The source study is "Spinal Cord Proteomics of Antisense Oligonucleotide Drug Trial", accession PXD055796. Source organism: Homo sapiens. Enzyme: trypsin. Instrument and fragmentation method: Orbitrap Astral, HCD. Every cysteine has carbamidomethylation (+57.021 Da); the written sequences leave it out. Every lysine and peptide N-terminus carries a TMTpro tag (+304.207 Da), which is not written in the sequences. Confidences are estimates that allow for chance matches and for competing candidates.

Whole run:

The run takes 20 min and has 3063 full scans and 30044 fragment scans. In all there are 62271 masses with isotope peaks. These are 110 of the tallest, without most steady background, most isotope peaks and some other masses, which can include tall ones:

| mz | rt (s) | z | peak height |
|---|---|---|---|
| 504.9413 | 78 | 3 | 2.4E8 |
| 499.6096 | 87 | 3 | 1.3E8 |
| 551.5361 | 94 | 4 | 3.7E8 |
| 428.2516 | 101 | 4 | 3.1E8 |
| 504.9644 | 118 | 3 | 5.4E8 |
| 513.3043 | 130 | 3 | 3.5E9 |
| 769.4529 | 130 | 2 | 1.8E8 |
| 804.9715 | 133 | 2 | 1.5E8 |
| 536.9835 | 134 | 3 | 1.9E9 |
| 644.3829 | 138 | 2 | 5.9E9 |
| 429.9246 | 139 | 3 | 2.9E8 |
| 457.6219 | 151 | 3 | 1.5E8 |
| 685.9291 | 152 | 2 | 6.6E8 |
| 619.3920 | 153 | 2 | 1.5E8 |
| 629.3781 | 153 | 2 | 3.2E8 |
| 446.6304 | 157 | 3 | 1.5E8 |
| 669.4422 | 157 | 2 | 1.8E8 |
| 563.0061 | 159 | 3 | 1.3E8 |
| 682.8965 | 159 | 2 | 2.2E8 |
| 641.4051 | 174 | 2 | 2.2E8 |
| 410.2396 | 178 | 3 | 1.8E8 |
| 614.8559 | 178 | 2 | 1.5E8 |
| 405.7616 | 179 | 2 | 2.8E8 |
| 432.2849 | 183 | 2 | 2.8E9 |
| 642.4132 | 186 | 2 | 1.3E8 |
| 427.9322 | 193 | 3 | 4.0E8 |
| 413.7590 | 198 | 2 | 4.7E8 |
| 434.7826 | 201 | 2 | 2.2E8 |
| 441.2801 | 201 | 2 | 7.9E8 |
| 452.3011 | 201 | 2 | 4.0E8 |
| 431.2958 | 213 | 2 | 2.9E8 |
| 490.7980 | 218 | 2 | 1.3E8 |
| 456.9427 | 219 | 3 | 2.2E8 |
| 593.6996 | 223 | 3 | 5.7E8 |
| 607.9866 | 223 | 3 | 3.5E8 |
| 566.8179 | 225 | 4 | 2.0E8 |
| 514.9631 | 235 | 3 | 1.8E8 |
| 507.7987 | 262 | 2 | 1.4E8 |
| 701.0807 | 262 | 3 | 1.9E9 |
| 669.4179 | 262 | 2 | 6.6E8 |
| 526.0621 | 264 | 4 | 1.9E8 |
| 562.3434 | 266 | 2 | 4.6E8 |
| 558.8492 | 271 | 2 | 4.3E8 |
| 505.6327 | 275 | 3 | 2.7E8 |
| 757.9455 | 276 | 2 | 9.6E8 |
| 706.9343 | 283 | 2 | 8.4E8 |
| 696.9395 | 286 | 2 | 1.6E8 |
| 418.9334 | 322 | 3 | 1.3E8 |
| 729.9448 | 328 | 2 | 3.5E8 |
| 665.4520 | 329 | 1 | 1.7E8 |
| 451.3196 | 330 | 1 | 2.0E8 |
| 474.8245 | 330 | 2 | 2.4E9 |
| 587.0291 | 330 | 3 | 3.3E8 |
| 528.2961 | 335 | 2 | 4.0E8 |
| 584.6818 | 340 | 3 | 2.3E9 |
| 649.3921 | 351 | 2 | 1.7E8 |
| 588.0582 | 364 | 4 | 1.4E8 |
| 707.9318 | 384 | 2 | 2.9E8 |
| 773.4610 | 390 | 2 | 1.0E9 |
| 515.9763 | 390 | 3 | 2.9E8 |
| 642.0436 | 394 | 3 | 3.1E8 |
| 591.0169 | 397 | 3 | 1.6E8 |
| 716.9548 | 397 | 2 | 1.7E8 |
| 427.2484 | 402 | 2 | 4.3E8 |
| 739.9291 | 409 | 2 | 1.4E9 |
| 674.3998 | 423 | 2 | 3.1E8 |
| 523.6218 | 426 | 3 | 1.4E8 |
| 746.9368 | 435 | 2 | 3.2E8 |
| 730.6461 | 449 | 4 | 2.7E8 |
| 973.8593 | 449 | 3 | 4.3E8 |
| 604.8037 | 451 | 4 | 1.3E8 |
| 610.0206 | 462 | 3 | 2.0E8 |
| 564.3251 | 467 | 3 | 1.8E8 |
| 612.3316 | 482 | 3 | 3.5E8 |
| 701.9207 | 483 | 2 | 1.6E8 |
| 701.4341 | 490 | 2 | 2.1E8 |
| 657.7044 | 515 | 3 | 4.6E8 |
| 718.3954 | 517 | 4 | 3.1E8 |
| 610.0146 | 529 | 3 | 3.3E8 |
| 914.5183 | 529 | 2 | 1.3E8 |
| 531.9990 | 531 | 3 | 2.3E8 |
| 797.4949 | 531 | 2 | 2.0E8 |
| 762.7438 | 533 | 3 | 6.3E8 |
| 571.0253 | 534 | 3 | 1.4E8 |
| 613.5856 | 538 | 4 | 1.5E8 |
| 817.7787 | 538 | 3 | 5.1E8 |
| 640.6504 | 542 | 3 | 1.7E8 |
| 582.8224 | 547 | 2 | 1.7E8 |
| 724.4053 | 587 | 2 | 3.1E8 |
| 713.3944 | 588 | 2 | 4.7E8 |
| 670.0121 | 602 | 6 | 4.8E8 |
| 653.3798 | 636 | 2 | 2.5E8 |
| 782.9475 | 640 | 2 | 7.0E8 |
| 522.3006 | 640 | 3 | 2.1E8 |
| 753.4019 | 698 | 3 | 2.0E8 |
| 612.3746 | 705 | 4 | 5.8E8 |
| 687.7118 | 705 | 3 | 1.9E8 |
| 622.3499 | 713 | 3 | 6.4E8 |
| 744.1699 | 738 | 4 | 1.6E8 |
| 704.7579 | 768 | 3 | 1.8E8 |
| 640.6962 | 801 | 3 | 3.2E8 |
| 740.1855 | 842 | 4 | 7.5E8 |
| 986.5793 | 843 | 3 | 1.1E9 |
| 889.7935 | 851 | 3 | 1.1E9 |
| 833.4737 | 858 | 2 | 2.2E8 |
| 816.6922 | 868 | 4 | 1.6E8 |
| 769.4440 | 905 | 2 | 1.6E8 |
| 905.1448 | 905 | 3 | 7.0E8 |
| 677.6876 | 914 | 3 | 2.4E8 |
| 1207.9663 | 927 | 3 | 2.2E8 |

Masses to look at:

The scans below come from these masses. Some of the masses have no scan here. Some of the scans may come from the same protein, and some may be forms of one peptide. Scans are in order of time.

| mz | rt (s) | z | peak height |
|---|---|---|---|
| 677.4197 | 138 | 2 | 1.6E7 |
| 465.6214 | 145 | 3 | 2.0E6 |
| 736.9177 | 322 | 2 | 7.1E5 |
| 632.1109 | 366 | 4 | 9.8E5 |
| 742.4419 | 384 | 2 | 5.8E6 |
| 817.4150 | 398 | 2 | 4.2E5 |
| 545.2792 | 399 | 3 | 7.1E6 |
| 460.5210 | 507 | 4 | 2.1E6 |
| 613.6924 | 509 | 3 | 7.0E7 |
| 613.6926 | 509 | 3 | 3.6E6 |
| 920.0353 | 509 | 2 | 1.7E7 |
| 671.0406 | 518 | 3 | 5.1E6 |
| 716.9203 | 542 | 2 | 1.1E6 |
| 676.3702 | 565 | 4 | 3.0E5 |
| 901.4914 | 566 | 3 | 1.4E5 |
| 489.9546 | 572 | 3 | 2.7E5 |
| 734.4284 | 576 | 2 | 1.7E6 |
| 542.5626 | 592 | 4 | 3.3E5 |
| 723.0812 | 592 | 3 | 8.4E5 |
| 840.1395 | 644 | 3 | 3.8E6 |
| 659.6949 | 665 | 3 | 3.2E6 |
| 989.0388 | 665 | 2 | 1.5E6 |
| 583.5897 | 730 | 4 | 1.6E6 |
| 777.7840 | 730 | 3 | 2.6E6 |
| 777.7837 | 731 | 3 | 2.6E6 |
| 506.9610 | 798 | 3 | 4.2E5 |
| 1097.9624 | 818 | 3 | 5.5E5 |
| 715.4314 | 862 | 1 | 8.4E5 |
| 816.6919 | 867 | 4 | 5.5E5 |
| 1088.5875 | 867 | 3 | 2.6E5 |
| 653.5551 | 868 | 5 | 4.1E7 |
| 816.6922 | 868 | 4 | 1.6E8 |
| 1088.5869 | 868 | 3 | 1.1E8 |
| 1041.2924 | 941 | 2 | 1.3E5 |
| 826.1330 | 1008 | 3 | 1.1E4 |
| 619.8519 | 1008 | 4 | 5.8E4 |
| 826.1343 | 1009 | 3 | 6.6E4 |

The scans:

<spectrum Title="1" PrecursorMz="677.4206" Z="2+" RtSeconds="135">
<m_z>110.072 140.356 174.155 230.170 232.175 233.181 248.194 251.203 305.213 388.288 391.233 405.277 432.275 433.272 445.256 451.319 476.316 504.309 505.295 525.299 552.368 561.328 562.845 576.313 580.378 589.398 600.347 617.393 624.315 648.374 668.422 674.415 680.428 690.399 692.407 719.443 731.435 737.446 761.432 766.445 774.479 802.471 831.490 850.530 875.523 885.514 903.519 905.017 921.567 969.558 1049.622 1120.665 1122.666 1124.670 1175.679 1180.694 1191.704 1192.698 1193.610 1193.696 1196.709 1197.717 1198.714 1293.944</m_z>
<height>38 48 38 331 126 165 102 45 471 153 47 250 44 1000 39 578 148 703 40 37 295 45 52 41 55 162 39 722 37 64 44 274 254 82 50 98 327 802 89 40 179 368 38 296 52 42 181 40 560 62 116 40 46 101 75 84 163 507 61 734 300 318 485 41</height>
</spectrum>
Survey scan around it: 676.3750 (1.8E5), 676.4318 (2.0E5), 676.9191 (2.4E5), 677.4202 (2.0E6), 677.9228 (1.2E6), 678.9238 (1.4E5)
Fragment assignments: 451.319 y1 +K, 552.368 y2 +T, 680.428 y4 +GA, 737.446 y5 +G, 850.530 y6 +L, 921.567 y7 +A, 433.272 b1 +Q, 504.309 b2 +A, 617.393 b3 +L, 674.415 b4 +G, 731.435 b5 +G, 802.471 b6 +A, 903.519 b7 +T, 719.443 y5-H2O, 885.514 b7-H2O, 405.277 a1, 476.316 a2, 589.398 a3, 774.479 a6, 875.523 a7, 305.213 whole tag
Ranking:
1) QALGGATK [near certain, 99%]
Source protein: Complexin-1 (CPLX1, O14810) (or a close relative)

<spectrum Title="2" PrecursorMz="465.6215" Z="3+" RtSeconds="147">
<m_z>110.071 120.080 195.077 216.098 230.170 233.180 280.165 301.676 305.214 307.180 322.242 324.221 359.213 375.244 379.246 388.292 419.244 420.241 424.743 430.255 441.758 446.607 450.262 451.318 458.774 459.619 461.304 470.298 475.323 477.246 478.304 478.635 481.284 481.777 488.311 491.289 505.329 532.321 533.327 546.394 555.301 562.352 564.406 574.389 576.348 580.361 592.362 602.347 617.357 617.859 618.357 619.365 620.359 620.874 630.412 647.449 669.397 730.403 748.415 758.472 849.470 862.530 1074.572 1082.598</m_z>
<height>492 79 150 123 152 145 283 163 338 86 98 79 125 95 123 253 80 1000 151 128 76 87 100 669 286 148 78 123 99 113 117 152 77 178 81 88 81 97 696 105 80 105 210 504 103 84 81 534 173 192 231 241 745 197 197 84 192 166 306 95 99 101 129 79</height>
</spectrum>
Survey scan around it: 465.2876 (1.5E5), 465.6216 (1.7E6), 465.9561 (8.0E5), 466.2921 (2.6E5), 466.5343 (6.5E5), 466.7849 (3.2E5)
Fragment assignments: 451.318 y1 +K, 647.449 y3 +LT(-18.01), 324.221 y3^2+, 862.530 y5 +SQ, 488.311 y6^2+ +L, 420.241 b1 +D, 533.327 b2 +L, 620.359 b3 +S, 748.415 b4 +Q, 630.412 y3-NH3, 758.472 y4-NH3, 379.246 y4-H2O^2+, 602.347 b3-H2O, 730.403 b4-H2O, 505.329 a2, 592.362 a3, 459.619 precursor-H2O^3+, 216.098 internal-SQ, 305.214 whole tag
Ranking:
1) DLSQLT(-18.01)K [likely, 80%]
Source protein: Glycogen phosphorylase, liver form (PYGL, P06737) (or a close relative), if the peptide is right

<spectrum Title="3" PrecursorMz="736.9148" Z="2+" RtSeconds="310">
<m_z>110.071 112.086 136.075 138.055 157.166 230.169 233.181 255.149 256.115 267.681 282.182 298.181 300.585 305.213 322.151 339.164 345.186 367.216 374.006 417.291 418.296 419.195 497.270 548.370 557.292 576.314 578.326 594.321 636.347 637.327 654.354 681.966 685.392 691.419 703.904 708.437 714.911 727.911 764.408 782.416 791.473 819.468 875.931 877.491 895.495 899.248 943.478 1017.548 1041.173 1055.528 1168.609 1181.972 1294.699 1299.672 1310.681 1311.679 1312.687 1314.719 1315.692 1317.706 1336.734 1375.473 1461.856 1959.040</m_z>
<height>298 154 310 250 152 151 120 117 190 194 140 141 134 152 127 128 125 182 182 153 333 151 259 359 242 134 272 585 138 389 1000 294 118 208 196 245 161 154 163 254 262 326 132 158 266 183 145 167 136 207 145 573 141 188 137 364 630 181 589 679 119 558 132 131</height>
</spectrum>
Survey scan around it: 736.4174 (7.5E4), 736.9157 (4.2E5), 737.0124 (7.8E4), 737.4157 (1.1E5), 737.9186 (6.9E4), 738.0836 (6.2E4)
Fragment assignments: 654.354 y6, 782.416 y7 +Q, 895.495 y8 +L, 1055.528 y9 +C, 418.296 b1 +I, 578.326 b2 +C, 819.468 b4 +LQ, 345.186 y3-H2O, 636.347 y6-H2O, 637.327 y6-NH3, 764.408 y7-H2O, 877.491 y8-H2O, 791.473 a4, 727.911 precursor-H2O^2+, 112.086 imm(R-NH3), 305.213 whole tag
Ranking:
1) ICLQPPPTSR [very likely, 90%]
Source protein: Valine--tRNA ligase (VARS1, P26640)

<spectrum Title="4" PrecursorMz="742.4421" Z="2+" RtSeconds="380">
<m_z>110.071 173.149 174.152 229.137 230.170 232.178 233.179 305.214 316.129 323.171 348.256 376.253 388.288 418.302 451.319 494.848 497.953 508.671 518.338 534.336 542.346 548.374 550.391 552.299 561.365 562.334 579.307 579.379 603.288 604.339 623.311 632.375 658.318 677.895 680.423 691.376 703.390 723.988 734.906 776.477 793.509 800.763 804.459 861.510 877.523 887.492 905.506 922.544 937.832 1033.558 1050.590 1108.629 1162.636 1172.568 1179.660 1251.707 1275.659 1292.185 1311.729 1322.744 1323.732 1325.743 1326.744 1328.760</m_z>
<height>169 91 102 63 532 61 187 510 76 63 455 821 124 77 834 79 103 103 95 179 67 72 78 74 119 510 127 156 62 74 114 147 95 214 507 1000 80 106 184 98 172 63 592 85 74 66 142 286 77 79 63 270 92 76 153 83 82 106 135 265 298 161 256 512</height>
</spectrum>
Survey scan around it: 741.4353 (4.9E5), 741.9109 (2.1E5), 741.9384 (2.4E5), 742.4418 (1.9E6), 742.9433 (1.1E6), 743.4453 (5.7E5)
Fragment assignments: 451.319 y1 +K, 579.379 y2 +Q, 680.423 y3 +T, 793.509 y4 +L, 922.544 y5 +E, 1108.629 y6 +W, 376.253 b1 +A, 562.334 b2 +W, 691.376 b3 +E, 804.459 b4 +L, 905.506 b5 +T, 1033.558 b6 +Q, 561.365 y2-H2O, 776.477 y4-NH3, 887.492 b5-H2O, 348.256 a1, 534.336 a2, 316.129 internal-WE, 305.214 whole tag
Ranking:
1) AWELTQK [near certain, 99%]
Source protein: Glycogen phosphorylase, liver form (PYGL, P06737)

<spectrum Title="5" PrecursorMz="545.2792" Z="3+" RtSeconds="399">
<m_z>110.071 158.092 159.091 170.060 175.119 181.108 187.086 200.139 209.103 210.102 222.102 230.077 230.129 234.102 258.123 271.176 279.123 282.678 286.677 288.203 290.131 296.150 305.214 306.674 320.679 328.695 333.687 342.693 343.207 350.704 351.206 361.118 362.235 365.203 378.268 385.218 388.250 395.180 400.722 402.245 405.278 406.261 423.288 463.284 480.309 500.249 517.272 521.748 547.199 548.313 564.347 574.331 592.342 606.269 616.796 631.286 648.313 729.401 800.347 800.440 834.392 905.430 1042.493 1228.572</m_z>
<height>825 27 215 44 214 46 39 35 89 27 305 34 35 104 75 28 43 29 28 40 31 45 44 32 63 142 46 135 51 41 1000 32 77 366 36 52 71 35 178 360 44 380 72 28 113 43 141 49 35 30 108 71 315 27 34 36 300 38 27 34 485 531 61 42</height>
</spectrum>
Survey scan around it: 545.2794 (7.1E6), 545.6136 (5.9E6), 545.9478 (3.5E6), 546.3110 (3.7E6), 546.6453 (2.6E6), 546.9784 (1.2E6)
Fragment assignments: 175.119 y1 +R, 288.203 y2 +I, 402.245 y3 +N, 517.272 y4 +D, 648.313 y5 +M, 834.392 y6 +W, 905.430 y7 +A, 1042.493 y8 +H, 521.748 y8^2+, 1228.572 y9 +W, 406.261 b1 +T, 592.342 b2 +W, 729.401 b3 +H, 365.203 b3^2+, 800.440 b4 +A, 400.722 b4^2+, 616.796 b7^2+ +WMD, 158.092 y1-NH3, 271.176 y2-NH3, 385.218 y3-NH3, 500.249 y4-NH3, 631.286 y5-NH3, 606.269 y9-NH3^2+, 574.331 b2-H2O, 378.268 a1, 564.347 a2, 181.108 internal-HA-CO, 209.103 internal-HA, 230.077 internal-DN, 230.129 internal-AW-CO, 258.123 internal-AW, 361.118 internal-MDN, 395.180 internal-WHA, 547.199 internal-WMDN, 110.071 imm(H), 159.091 imm(W), 305.214 whole tag
Ranking:
1) TWHAWMDNIR [near certain, 99%]
Source protein: Valine--tRNA ligase (VARS1, P26640)

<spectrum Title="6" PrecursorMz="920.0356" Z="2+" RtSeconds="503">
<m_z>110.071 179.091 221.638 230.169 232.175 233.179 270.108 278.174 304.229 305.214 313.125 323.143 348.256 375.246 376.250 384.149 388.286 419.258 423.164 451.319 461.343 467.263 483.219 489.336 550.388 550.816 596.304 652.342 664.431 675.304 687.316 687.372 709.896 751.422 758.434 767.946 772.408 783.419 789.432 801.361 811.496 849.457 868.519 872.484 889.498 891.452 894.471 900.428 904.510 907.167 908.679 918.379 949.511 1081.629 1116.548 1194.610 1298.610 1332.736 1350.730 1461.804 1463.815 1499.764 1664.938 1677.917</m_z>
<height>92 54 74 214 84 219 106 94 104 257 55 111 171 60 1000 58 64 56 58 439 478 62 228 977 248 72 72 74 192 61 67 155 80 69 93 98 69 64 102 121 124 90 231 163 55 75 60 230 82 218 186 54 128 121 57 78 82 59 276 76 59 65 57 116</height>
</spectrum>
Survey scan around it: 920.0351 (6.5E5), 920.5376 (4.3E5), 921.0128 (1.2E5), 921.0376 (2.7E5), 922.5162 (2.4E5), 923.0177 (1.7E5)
Fragment assignments: 451.319 y1 +K, 550.388 y2 +V, 664.431 y3 +N, 811.496 y4 +F, 868.519 y5 +G, 1081.629 y7 +NV, 1350.730 y10 +PGD, 1463.815 y11 +L, 376.250 b1 +A, 489.336 b2 +L, 758.434 b5 +PGD, 872.484 b6 +N, 348.256 a1, 461.343 a2, 270.108 internal-PGD, 384.149 internal-PGDN, 483.219 internal-PGDNV, 305.214 whole tag
Ranking:
1) ALPGDNVGFNVK [near certain, 99%]
Source protein: Elongation factor 1-alpha 1 (EEF1A1, P68104) (or a close relative)

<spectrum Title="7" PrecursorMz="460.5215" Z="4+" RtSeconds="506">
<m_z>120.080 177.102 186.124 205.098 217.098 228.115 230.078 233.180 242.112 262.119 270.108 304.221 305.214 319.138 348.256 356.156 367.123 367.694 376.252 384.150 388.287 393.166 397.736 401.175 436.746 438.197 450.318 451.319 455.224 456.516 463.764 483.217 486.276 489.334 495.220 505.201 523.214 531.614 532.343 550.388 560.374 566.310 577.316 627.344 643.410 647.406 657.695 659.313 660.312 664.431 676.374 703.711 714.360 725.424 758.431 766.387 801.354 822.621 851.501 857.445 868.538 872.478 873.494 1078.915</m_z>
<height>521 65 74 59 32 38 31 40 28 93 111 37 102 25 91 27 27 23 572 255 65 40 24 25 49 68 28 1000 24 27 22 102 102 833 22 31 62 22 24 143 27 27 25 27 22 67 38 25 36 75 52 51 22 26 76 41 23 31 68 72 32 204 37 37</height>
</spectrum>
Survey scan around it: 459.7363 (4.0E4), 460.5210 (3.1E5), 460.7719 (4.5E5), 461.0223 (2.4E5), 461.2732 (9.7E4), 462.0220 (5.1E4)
Same neutral mass as scan 6, at another charge and at about the same time. Shared peaks include scan 6's b1, b2, b5, b6, y1, y2 and y3.
Fragment assignments: 451.319 y1 +K, 550.388 y2 +V, 664.431 y3 +N, 627.344 y9^2+, 376.252 b1 +A, 489.334 b2 +L, 643.410 b4 +PG, 758.431 b5 +D, 872.478 b6 +N, 647.406 y3-NH3, 397.736 y4-NH3^2+, 851.501 y5-NH3, 348.256 a1, 177.102 internal-GF-CO, 205.098 internal-GF, 230.078 internal-DN, 262.119 internal-FN, 270.108 internal-PGD, 319.138 internal-GFN, 384.150 internal-PGDN, 483.217 internal-PGDNV, 120.080 imm(F), 305.214 whole tag
Ranking:
1) ALPGDNVGFNVK [near certain, 99%]
Source protein: Elongation factor 1-alpha 1 (EEF1A1, P68104) (or a close relative)

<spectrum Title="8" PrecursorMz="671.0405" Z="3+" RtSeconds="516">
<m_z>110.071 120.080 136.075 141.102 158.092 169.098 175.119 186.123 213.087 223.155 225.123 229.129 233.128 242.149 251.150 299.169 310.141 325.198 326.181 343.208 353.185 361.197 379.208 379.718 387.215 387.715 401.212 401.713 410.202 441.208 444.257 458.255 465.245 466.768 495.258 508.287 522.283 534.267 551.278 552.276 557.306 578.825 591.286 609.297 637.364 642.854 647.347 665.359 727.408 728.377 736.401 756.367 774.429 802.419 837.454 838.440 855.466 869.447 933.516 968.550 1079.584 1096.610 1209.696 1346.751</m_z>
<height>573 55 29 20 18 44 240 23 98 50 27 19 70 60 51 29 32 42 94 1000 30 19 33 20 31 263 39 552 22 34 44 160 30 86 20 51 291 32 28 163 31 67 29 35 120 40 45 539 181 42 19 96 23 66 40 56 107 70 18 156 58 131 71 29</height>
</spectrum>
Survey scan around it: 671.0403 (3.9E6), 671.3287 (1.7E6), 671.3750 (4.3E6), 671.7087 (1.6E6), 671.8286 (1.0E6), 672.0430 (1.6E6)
Fragment assignments: 175.119 y1 +R, 343.208 y3 +PA, 557.306 y5 +VD, 727.408 y7 +GL, 855.466 y8 +Q, 968.550 y9 +L, 1096.610 y10 +Q, 1209.696 y11 +L, 1346.751 y12 +H, 465.245 b1 +C, 552.276 b2 +S, 665.359 b3 +I, 802.419 b4 +H, 401.713 b4^2+, 458.255 b5^2+ +L, 522.283 b6^2+ +Q, 578.825 b7^2+ +L, 642.854 b8^2+ +Q, 158.092 y1-NH3, 229.129 y2-NH3, 325.198 y3-H2O, 326.181 y3-NH3, 441.208 y4-NH3, 837.454 y8-H2O, 838.440 y8-NH3, 1079.584 y10-NH3, 534.267 b2-H2O, 647.347 b3-H2O, 637.364 a3, 774.429 a4, 141.102 internal-PA-CO, 169.098 internal-PA, 213.087 internal-DP, 223.155 internal-IH-CO, 242.149 internal-LQ, 251.150 internal-IH, 299.169 internal-LQG, 379.208 internal-HLQ, 110.071 imm(H)
Ranking:
1) CSIHLQLQGLVDPAR [near certain, 99%]
Source protein: Valine--tRNA ligase (VARS1, P26640)

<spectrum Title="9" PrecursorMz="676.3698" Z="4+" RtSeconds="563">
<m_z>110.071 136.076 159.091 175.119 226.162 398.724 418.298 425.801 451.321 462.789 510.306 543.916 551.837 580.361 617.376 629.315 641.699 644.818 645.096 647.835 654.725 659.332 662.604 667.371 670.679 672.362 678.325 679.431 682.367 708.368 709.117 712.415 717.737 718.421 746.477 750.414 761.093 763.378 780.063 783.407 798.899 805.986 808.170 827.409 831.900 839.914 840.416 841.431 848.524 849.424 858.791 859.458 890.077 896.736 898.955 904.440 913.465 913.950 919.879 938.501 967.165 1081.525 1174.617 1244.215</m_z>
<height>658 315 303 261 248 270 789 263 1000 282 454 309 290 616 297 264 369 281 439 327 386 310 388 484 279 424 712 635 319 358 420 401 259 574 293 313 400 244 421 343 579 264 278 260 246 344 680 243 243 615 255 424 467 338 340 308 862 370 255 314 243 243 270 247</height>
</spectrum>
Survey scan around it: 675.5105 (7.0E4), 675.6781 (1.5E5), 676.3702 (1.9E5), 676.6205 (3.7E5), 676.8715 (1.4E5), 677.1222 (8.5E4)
Fragment assignments: 451.321 y1 +K, 226.162 y1^2+, 580.361 y2 +E, 679.431 y3 +V, 418.298 b1 +L, 718.421 b3 +WN, 678.325 b9^2+, 763.378 b11^2+ +GI, 798.899 b12^2+ +A, 849.424 b13^2+ +T, 840.416 b13-H2O^2+, 904.440 b14-H2O^2+, 110.071 imm(H), 159.091 imm(W)
Ranking:
1) LWNPGCDHAGIATQVVVEK [near certain, 99%]
Source protein: Valine--tRNA ligase (VARS1, P26640)

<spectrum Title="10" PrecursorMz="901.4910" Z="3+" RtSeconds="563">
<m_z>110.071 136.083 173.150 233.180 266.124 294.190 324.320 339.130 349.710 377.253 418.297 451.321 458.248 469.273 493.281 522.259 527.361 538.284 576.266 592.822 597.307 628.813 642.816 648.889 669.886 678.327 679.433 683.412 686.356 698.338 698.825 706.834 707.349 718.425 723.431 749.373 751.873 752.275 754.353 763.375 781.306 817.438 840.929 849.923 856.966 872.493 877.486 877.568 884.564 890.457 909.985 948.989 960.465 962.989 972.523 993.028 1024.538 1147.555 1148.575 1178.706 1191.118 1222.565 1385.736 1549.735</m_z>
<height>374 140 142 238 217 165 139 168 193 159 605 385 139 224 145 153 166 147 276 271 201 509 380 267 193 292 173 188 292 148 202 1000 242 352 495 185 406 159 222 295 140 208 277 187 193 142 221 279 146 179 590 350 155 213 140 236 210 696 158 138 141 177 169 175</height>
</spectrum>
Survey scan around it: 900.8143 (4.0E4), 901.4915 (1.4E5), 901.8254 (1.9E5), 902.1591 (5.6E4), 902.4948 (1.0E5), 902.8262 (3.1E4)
Same neutral mass as scan 9, at another charge and at about the same time. Recurring here: scan 9's b1, b3, b9^2+, b11^2+, y1 and y3.
Fragment assignments: 451.321 y1 +K, 679.433 y3 +VE, 877.568 y5 +VV, 993.028 y16^2+, 418.297 b1 +L, 718.425 b3 +WN, 872.493 b5 +PG, 1147.555 b7 +CD, 642.816 b8^2+ +H, 678.327 b9^2+ +A, 706.834 b10^2+ +G, 763.375 b11^2+ +I, 962.989 b15^2+, 698.338 b10-NH3^2+, 266.124 internal-HAG, 110.071 imm(H)
Ranking:
1) LWNPGCDHAGIATQVVVEK [near certain, 99%]
Source protein: Valine--tRNA ligase (VARS1, P26640)

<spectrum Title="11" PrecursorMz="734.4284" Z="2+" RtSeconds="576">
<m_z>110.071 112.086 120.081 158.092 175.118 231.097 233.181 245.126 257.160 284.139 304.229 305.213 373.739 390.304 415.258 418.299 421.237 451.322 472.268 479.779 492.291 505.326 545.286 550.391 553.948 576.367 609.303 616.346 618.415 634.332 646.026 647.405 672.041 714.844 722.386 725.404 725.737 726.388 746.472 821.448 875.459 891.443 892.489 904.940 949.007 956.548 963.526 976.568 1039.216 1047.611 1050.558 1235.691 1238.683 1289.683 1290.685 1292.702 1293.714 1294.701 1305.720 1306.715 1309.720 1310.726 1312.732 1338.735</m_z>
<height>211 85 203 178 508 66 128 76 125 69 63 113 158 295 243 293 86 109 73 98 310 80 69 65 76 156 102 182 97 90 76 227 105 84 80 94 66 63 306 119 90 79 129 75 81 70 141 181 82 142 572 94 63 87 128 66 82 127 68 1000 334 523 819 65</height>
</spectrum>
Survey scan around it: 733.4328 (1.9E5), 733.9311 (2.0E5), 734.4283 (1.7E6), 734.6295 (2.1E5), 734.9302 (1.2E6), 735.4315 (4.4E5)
Fragment assignments: 175.118 y1 +R, 492.291 y4 +AFV, 722.386 y6 +TE, 821.448 y7 +V, 892.489 y8 +A, 963.526 y9 +A, 1050.558 y10 +S, 418.299 b1 +L, 505.326 b2 +S, 576.367 b3 +A, 647.405 b4 +A, 746.472 b5 +V, 976.568 b7 +TE, 1047.611 b8 +A, 1293.714 b10 +FV, 158.092 y1-NH3, 257.160 y2-NH3, 875.459 y8-NH3, 390.304 a1, 112.086 imm(R-NH3), 120.081 imm(F), 305.213 whole tag
Ranking:
1) LSAAVTEAFVR [near certain, 99%]
Source protein: Valine--tRNA ligase (VARS1, P26640)

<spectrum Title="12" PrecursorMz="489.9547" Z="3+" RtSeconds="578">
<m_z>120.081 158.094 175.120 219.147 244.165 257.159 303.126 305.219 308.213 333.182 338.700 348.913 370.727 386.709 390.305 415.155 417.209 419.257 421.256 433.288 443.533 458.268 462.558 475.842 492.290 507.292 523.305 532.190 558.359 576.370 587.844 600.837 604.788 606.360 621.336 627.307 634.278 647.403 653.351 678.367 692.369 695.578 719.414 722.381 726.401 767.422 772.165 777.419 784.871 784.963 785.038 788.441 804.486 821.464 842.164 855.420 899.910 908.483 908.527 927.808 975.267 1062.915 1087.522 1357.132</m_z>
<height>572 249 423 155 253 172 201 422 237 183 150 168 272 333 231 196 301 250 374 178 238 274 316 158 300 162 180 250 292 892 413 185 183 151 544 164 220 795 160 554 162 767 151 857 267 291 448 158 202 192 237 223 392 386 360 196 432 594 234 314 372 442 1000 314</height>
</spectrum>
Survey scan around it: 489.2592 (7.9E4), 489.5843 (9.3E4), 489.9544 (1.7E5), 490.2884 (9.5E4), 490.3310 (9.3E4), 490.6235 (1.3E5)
Same neutral mass as scan 11, in a different charge state and at about the same time. Shared peaks include scan 11's b3, b4, y1, y4, y6 and y7.
Fragment assignments: 175.120 y1 +R, 421.256 y3 +FV, 492.290 y4 +A, 621.336 y5 +E, 722.381 y6 +T, 821.464 y7 +V, 576.370 b3 +LSA, 647.403 b4 +A, 158.094 y1-NH3, 257.159 y2-NH3, 558.359 b3-H2O, 390.305 a1, 120.081 imm(F)
Ranking:
1) LSAAVTEAFVR [near certain, 99%]
Source protein: Valine--tRNA ligase (VARS1, P26640)

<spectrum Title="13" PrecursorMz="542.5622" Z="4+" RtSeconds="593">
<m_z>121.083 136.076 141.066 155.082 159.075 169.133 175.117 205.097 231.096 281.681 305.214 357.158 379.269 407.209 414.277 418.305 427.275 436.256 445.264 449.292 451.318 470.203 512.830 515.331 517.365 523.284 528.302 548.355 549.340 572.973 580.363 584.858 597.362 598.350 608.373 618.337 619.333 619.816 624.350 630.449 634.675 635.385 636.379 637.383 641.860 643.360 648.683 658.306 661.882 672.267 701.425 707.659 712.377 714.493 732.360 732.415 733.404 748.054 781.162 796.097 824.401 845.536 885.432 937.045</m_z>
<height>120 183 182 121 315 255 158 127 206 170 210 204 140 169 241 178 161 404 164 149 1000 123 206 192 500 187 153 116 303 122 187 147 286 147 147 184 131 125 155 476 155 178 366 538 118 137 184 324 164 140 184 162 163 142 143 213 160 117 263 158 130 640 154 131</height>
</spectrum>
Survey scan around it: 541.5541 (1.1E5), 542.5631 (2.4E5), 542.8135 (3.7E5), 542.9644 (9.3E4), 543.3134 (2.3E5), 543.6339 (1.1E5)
Fragment assignments: 451.318 y1 +K, 580.363 y2 +E, 637.383 y3 +G, 517.365 b2 +IV, 630.449 b3 +L, 845.536 b5 +TN, 281.681 y2-H2O^2+, 357.158 internal-PVC, 305.214 whole tag
Ranking:
1) IVLTNPVCTEVGEK [near certain, 99%]
Source protein: Eukaryotic translation initiation factor 2 subunit 3B (EIF2S3B, Q2VIR3) (or a close relative)

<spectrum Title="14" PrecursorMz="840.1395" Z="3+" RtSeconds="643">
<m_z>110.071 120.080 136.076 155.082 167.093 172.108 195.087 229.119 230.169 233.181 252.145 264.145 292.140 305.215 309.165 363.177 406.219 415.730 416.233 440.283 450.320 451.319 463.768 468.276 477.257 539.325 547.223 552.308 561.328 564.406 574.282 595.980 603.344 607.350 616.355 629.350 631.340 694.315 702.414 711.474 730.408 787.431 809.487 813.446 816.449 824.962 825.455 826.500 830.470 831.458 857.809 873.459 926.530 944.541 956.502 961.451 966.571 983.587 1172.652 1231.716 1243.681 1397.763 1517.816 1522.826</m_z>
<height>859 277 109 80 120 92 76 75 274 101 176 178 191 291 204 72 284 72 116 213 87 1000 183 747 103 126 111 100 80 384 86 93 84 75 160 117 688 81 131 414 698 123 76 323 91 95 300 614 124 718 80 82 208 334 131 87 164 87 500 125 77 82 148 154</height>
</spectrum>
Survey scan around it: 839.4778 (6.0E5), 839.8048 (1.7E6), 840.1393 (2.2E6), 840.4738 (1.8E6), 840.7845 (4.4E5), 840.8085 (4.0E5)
Fragment assignments: 451.319 y1 +K, 564.406 y2 +I, 711.474 y3 +F, 826.500 y4 +D, 468.276 b1 +Y, 631.340 b2 +Y, 730.408 b3 +V, 831.458 b4 +T, 944.541 b5 +I, 1172.652 b7 +ID, 1243.681 b8 +A, 1397.763 b10 +PG, 813.446 b4-H2O, 926.530 b5-H2O, 440.283 a1, 603.344 a2, 702.414 a3, 155.082 internal-PG, 167.093 internal-GH-CO, 195.087 internal-GH, 229.119 internal-ID, 292.140 internal-PGH, 363.177 internal-APGH, 110.071 imm(H), 120.080 imm(F), 136.076 imm(Y), 305.215 whole tag
Ranking:
1) YYVTIIDAPGHRDFIK via the M+2 peak [very likely, 90%]
Source protein: Elongation factor 1-alpha 1 (EEF1A1, P68104) (or a close relative)

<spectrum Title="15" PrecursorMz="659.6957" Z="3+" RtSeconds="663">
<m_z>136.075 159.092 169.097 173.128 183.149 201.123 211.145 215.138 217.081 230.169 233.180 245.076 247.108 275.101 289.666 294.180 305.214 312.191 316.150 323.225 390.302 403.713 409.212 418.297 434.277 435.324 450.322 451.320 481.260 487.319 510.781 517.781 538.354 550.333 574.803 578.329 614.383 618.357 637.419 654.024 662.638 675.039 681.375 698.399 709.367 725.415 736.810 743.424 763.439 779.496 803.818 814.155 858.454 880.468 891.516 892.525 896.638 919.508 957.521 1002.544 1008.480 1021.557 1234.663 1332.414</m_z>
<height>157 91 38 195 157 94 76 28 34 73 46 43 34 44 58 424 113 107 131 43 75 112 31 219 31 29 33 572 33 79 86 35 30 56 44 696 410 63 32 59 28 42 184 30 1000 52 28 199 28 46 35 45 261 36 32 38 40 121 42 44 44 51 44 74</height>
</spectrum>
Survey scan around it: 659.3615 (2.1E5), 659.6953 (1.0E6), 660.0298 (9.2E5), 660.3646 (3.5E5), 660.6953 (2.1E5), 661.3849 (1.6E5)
Fragment assignments: 451.320 y1 +K, 614.383 y2 +Y, 743.424 y3 +E, 858.454 y4 +D, 957.521 y5 +V, 418.297 b1 +I, 578.329 b2 +C, 709.367 b3 +M, 919.508 b5 +PL, 1234.663 b8 +TVD, 725.415 y3-H2O, 1002.544 b6-H2O, 390.302 a1, 550.333 a2, 681.375 a3, 891.516 a5, 654.024 precursor-NH3^3+, 173.128 internal-TV-CO, 183.149 internal-PL-CO, 201.123 internal-TV, 211.145 internal-PL, 215.138 internal-LT, 217.081 internal-DE-CO, 245.076 internal-DE, 294.180 internal-PLT-H2O, 312.191 internal-PLT, 316.150 internal-TVD, 136.075 imm(Y), 305.214 whole tag
Ranking:
1) ICMPLTVDEYK [near certain, 99%]
Source protein: Cytoplasmic phosphatidylinositol transfer protein 1 (PITPNC1, Q9UKF7)

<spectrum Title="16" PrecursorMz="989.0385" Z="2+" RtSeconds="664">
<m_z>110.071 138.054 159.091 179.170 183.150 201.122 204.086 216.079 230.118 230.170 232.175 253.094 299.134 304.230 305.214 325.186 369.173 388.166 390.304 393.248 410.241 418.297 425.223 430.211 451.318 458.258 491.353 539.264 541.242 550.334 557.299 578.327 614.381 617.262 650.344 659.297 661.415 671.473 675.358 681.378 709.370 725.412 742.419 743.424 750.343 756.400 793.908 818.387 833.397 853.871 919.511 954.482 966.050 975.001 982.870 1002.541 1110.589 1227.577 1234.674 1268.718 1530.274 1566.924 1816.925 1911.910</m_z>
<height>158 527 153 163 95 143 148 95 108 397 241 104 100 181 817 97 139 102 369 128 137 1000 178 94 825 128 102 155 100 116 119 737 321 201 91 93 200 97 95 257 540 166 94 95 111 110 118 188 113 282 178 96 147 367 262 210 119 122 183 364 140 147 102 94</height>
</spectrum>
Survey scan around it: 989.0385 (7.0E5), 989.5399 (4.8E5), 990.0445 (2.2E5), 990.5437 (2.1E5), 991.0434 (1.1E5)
Same neutral mass as scan 15, in a different charge state and at about the same time. Shared peaks include scan 15's b1, b2, b3, b5, y1, y2 and y3.
Fragment assignments: 451.318 y1 +K, 614.381 y2 +Y, 743.424 y3 +E, 1268.718 y8, 418.297 b1 +I, 578.327 b2 +C, 709.370 b3 +M, 919.511 b5 +PL, 725.412 y3-H2O, 1002.541 b6-H2O, 390.304 a1, 550.334 a2, 681.378 a3, 305.214 whole tag
Ranking:
1) ICMPLTVDEYK [near certain, 99%]
Source protein: Cytoplasmic phosphatidylinositol transfer protein 1 (PITPNC1, Q9UKF7)

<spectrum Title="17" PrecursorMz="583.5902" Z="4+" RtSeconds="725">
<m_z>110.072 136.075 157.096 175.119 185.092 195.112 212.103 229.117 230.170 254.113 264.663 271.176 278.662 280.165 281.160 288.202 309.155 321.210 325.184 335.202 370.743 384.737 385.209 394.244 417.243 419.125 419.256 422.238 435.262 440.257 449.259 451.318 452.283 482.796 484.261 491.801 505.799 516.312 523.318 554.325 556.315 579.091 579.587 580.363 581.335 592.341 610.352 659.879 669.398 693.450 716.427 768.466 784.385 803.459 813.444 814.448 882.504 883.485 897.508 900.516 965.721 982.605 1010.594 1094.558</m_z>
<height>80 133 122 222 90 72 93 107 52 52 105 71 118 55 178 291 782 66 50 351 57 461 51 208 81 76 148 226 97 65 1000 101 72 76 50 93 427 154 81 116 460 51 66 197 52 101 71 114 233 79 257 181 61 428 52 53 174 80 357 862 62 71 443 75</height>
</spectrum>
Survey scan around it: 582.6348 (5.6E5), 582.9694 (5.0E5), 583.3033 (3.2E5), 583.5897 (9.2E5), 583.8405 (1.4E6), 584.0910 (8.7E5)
Fragment assignments: 175.119 y1 +R, 288.202 y2 +L, 417.243 y3 +E, 516.312 y4 +V, 716.427 y6 +SL, 803.459 y7 +S, 900.516 y8 +P, 419.256 b1 +N, 556.315 b2 +H, 278.662 b2^2+, 669.398 b3 +L, 335.202 b3^2+, 768.466 b4 +V, 384.737 b4^2+, 897.508 b5 +E, 449.259 b5^2+, 1010.594 b6 +I, 505.799 b6^2+, 554.325 b7^2+ +P, 659.879 b9^2+ +PN, 271.176 y2-NH3, 882.504 y8-H2O, 883.485 y8-NH3, 440.257 b5-H2O^2+, 157.096 internal-PS-CO, 185.092 internal-PS, 195.112 internal-PP, 212.103 internal-PN, 229.117 internal-VE, 309.155 internal-PPN, 325.184 internal-PNL, 385.209 internal-LPSS, 422.238 internal-IPPN, 110.072 imm(H)
Ranking:
1) NHLVEIPPNLPSSLVELR [near certain, 99%]
Source protein: Biglycan (BGN, P21810)

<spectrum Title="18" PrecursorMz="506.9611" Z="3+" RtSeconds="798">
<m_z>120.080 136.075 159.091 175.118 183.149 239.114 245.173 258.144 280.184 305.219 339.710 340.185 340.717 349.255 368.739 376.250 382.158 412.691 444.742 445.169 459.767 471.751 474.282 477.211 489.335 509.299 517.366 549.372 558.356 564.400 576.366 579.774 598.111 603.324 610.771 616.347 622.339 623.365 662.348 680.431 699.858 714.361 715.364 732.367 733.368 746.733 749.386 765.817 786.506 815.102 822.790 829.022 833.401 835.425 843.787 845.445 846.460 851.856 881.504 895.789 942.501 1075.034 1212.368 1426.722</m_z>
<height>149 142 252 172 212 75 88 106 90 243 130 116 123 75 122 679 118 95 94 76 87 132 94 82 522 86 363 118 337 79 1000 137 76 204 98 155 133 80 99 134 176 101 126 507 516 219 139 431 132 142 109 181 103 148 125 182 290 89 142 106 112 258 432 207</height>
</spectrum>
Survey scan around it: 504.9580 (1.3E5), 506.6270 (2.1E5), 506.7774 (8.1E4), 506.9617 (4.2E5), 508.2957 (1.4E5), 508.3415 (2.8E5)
Fragment assignments: 175.118 y1 +R, 474.282 y3 +WL, 603.324 y4 +E, 732.367 y5 +E, 845.445 y6 +L, 942.501 y7 +P, 471.751 y7^2+, 376.250 b1 +A, 489.335 b2 +L, 576.366 b3 +S, 786.506 b5 +PL, 714.361 y5-H2O, 558.356 b3-H2O, 340.185 internal-PLE, 445.169 internal-EEW, 159.091 imm(W), 715.364 y5-H2O isotope, 733.368 y5 isotope
Ranking:
1) ALSPLEEWLR via the M+1 peak [near certain, 99%]
Source protein: Valine--tRNA ligase (VARS1, P26640)

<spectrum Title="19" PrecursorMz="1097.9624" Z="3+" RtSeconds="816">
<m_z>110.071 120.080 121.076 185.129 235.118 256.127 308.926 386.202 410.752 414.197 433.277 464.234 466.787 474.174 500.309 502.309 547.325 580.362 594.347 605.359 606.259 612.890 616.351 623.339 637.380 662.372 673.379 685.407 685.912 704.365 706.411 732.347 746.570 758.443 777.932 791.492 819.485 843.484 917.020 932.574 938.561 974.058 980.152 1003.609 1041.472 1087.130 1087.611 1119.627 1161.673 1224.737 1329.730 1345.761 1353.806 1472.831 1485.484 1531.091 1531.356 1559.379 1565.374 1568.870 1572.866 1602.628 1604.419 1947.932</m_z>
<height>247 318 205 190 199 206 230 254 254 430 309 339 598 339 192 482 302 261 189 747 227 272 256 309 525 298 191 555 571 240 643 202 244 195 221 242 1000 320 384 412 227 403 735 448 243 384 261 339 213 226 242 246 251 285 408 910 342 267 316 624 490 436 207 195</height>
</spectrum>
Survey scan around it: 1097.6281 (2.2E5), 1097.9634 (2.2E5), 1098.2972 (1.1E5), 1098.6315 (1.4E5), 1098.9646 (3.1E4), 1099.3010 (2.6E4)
Fragment assignments: 580.362 y2 +KE, 685.912 y6^2+, 1572.866 y8 +SD, 843.484 y9^2+ +L, 917.020 y10^2+ +F, 1087.130 y13^2+ +NII, 433.277 b1 +Q, 605.359 b3 +AT, 706.411 b4 +T, 819.485 b5 +I, 932.574 b6 +I, 1003.609 b7 +A, 1345.761 b10 +DNI, 1224.737 y5-H2O, 1353.806 y6-NH3, 777.932 y8-H2O^2+, 791.492 a5, 414.197 internal-IADN, 120.080 imm(F)
Ranking:
1) QATTIIADNIIFLSDQTKEKE via the M+1 peak [near certain, 99%]
Source protein: Single-stranded DNA-binding protein, mitochondrial (SSBP1, Q04837)

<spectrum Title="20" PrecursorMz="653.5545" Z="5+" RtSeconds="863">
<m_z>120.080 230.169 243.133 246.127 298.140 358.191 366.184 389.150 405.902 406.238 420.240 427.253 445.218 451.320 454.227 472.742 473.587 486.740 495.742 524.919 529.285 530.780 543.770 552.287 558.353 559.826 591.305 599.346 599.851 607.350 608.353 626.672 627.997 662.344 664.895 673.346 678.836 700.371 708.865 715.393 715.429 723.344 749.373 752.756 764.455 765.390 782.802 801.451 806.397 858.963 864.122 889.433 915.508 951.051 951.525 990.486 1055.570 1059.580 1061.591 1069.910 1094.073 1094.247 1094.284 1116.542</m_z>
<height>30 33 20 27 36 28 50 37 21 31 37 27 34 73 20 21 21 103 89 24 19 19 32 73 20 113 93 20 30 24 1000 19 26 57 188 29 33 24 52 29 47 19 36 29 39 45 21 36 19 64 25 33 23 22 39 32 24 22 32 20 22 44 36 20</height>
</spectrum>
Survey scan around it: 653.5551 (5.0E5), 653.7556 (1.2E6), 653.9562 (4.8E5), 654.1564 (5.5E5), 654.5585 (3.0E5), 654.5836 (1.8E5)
Fragment assignments: 451.320 y1 +K, 559.826 y7^2+, 608.353 y8^2+ +P, 405.902 y8^3+, 664.895 y9^2+ +L, 801.451 y11^2+ +CI, 858.963 y12^2+ +D, 915.508 y13^2+ +L, 752.756 y17^3+, 420.240 b1 +D, 591.305 b3 +GN, 662.344 b4 +A, 749.373 b5 +S, 806.397 b6 +G, 599.346 y8-H2O^2+, 889.433 b7-H2O, 990.486 b8-H2O, 243.133 internal-LE, 389.150 internal-LDC, 427.253 internal-LLEA, 406.238 y8^3+ isotope, 599.851 y8-H2O^2+ isotope
Ranking:
1) DGNASGTTLLEALDCILPPTRPTDK [near certain, 99%]
Source protein: Elongation factor 1-alpha 1 (EEF1A1, P68104) (or a close relative)

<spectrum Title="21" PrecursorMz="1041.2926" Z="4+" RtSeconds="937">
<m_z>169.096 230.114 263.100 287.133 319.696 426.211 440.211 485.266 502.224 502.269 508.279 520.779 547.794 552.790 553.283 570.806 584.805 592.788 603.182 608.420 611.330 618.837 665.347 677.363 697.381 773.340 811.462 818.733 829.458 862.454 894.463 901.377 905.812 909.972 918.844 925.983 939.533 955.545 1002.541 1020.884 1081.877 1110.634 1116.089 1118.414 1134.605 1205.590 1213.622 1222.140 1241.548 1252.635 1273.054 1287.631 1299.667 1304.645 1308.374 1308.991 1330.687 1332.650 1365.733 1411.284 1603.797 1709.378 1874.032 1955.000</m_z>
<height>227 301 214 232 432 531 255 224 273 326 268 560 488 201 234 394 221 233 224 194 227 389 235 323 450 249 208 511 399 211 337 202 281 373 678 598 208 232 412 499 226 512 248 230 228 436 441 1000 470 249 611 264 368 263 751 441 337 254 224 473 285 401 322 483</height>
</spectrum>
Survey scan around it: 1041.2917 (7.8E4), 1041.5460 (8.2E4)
Fragment assignments: 829.458 y7, 1110.634 y10 +PAL, 1002.541 y18^2+, 1116.089 y20^2+ +QV, 1222.140 y22^2+ +PD, 697.381 b4, 811.462 y7-H2O, 1213.622 y22-NH3^2+, 611.330 b10-NH3^2+
Ranking:
1) FGSTRGAGTVFDAFPDQVAIQLN(+0.98)DTHPALAIPELMR via the M+1 peak [long shot, 25%]
2) FGSTRGAGTVFDAFPDQ(+0.98)VAIQLNDTHPALAIPELMR via the M+1 peak [long shot, 10%]
3) FGSTRGAGTVFDAFPDQVAIQ(+0.98)LNDTHPALAIPELMR via the M+1 peak [long shot, 5%]
Source protein: Glycogen phosphorylase, liver form (PYGL, P06737), if the peptide is right

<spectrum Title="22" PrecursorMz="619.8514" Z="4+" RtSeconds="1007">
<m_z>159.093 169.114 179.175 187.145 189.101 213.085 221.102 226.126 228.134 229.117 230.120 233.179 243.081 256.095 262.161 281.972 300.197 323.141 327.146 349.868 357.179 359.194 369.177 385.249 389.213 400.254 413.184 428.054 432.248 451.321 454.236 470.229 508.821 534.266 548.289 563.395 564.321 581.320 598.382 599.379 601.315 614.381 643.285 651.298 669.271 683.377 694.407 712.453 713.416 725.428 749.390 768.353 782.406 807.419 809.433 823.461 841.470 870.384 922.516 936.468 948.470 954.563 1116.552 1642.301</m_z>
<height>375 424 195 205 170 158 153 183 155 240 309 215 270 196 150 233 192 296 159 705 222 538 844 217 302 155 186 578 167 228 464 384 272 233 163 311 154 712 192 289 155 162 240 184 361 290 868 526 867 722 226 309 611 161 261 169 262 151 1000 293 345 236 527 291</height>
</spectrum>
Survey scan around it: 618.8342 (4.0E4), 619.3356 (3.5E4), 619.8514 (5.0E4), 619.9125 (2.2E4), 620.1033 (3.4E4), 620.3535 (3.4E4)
Fragment assignments: 451.321 y1 +K, 598.382 y2 +F, 713.416 y3 +D, 841.470 y4 +Q, 954.563 y5 +L, 581.320 b2 +EF, 694.407 b3 +L, 809.433 b4 +D, 922.516 b5 +L, 823.461 y4-H2O
Ranking:
1) EFLDLLGDTITLQDFK [near certain, 99%]
Source protein: Rap1 GTPase-activating protein 2 (RAP1GAP2, Q684P5)

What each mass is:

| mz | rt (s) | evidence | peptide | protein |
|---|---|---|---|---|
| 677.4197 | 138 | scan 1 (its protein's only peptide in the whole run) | QALGGATK | CPLX1 (or a close relative) (rests on one peptide) |
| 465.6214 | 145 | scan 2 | DLSQLT(-18.01)K (uncertain) | PYGL (or a close relative), if the peptide is right |
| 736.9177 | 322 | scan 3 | ICLQPPPTSR | VARS1 |
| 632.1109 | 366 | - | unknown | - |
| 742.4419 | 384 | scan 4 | AWELTQK | PYGL |
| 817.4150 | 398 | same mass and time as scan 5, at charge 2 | TWHAWMDNIR | VARS1 |
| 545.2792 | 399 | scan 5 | TWHAWMDNIR | VARS1 |
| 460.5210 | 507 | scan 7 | ALPGDNVGFNVK | EEF1A1 (or a close relative) |
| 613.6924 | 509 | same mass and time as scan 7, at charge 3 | ALPGDNVGFNVK | EEF1A1 (or a close relative) |
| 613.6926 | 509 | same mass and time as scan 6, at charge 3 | ALPGDNVGFNVK | EEF1A1 (or a close relative) |
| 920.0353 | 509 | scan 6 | ALPGDNVGFNVK | EEF1A1 (or a close relative) |
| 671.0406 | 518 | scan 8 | CSIHLQLQGLVDPAR | VARS1 |
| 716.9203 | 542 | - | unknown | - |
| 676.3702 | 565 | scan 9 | LWNPGCDHAGIATQVVVEK | VARS1 |
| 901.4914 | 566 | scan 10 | LWNPGCDHAGIATQVVVEK | VARS1 |
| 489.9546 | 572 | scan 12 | LSAAVTEAFVR | VARS1 |
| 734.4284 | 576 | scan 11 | LSAAVTEAFVR | VARS1 |
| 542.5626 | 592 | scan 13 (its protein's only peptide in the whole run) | IVLTNPVCTEVGEK | EIF2S3B (or a close relative) (rests on one peptide) |
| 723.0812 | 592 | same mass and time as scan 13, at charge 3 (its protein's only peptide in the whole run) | IVLTNPVCTEVGEK | EIF2S3B (or a close relative) (rests on one peptide) |
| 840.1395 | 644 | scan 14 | YYVTIIDAPGHRDFIK via the M+2 peak | EEF1A1 (or a close relative) |
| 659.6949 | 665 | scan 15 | ICMPLTVDEYK | PITPNC1 |
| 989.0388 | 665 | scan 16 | ICMPLTVDEYK | PITPNC1 |
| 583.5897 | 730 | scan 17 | NHLVEIPPNLPSSLVELR | BGN |
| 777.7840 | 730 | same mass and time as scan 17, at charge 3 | NHLVEIPPNLPSSLVELR | BGN |
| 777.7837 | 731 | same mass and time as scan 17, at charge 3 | NHLVEIPPNLPSSLVELR | BGN |
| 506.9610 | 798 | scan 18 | ALSPLEEWLR via the M+1 peak | VARS1 |
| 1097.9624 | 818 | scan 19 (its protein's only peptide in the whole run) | QATTIIADNIIFLSDQTKEKE via the M+1 peak | SSBP1 (rests on one peptide) |
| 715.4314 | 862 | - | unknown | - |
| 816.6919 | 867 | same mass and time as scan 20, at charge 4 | DGNASGTTLLEALDCILPPTRPTDK | EEF1A1 (or a close relative) |
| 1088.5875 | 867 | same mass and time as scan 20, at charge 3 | DGNASGTTLLEALDCILPPTRPTDK | EEF1A1 (or a close relative) |
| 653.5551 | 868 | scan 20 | DGNASGTTLLEALDCILPPTRPTDK | EEF1A1 (or a close relative) |
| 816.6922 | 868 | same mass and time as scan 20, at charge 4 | DGNASGTTLLEALDCILPPTRPTDK | EEF1A1 (or a close relative) |
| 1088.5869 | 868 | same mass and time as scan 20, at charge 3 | DGNASGTTLLEALDCILPPTRPTDK | EEF1A1 (or a close relative) |
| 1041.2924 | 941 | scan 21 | FGSTRGAGTVFDAFPDQVAIQLN(+0.98)DTHPALAIPELMR via the M+1 peak (only a guess) | PYGL, if the peptide is right |
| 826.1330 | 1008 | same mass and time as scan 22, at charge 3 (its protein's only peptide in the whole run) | EFLDLLGDTITLQDFK | RAP1GAP2 (rests on one peptide) |
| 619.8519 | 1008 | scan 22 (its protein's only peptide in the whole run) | EFLDLLGDTITLQDFK | RAP1GAP2 (rests on one peptide) |
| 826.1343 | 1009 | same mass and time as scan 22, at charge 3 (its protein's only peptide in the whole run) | EFLDLLGDTITLQDFK | RAP1GAP2 (rests on one peptide) |

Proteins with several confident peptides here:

- Scans 3, 5, 8, 9, 10, 11, 12 and 18: 6 peptides of Valine--tRNA ligase (VARS1, P26640). These scans cover residues 40-49, 138-147, 376-394, 451-461, 708-717 and 1185-1199 of its 1264 residues.
- Scans 6, 7, 14 and 20: 3 peptides of Elongation factor 1-alpha 1 (EEF1A1, P68104). These scans cover residues 85-100, 220-244 and 302-313 of its 462 residues. Each could also come from a close relative.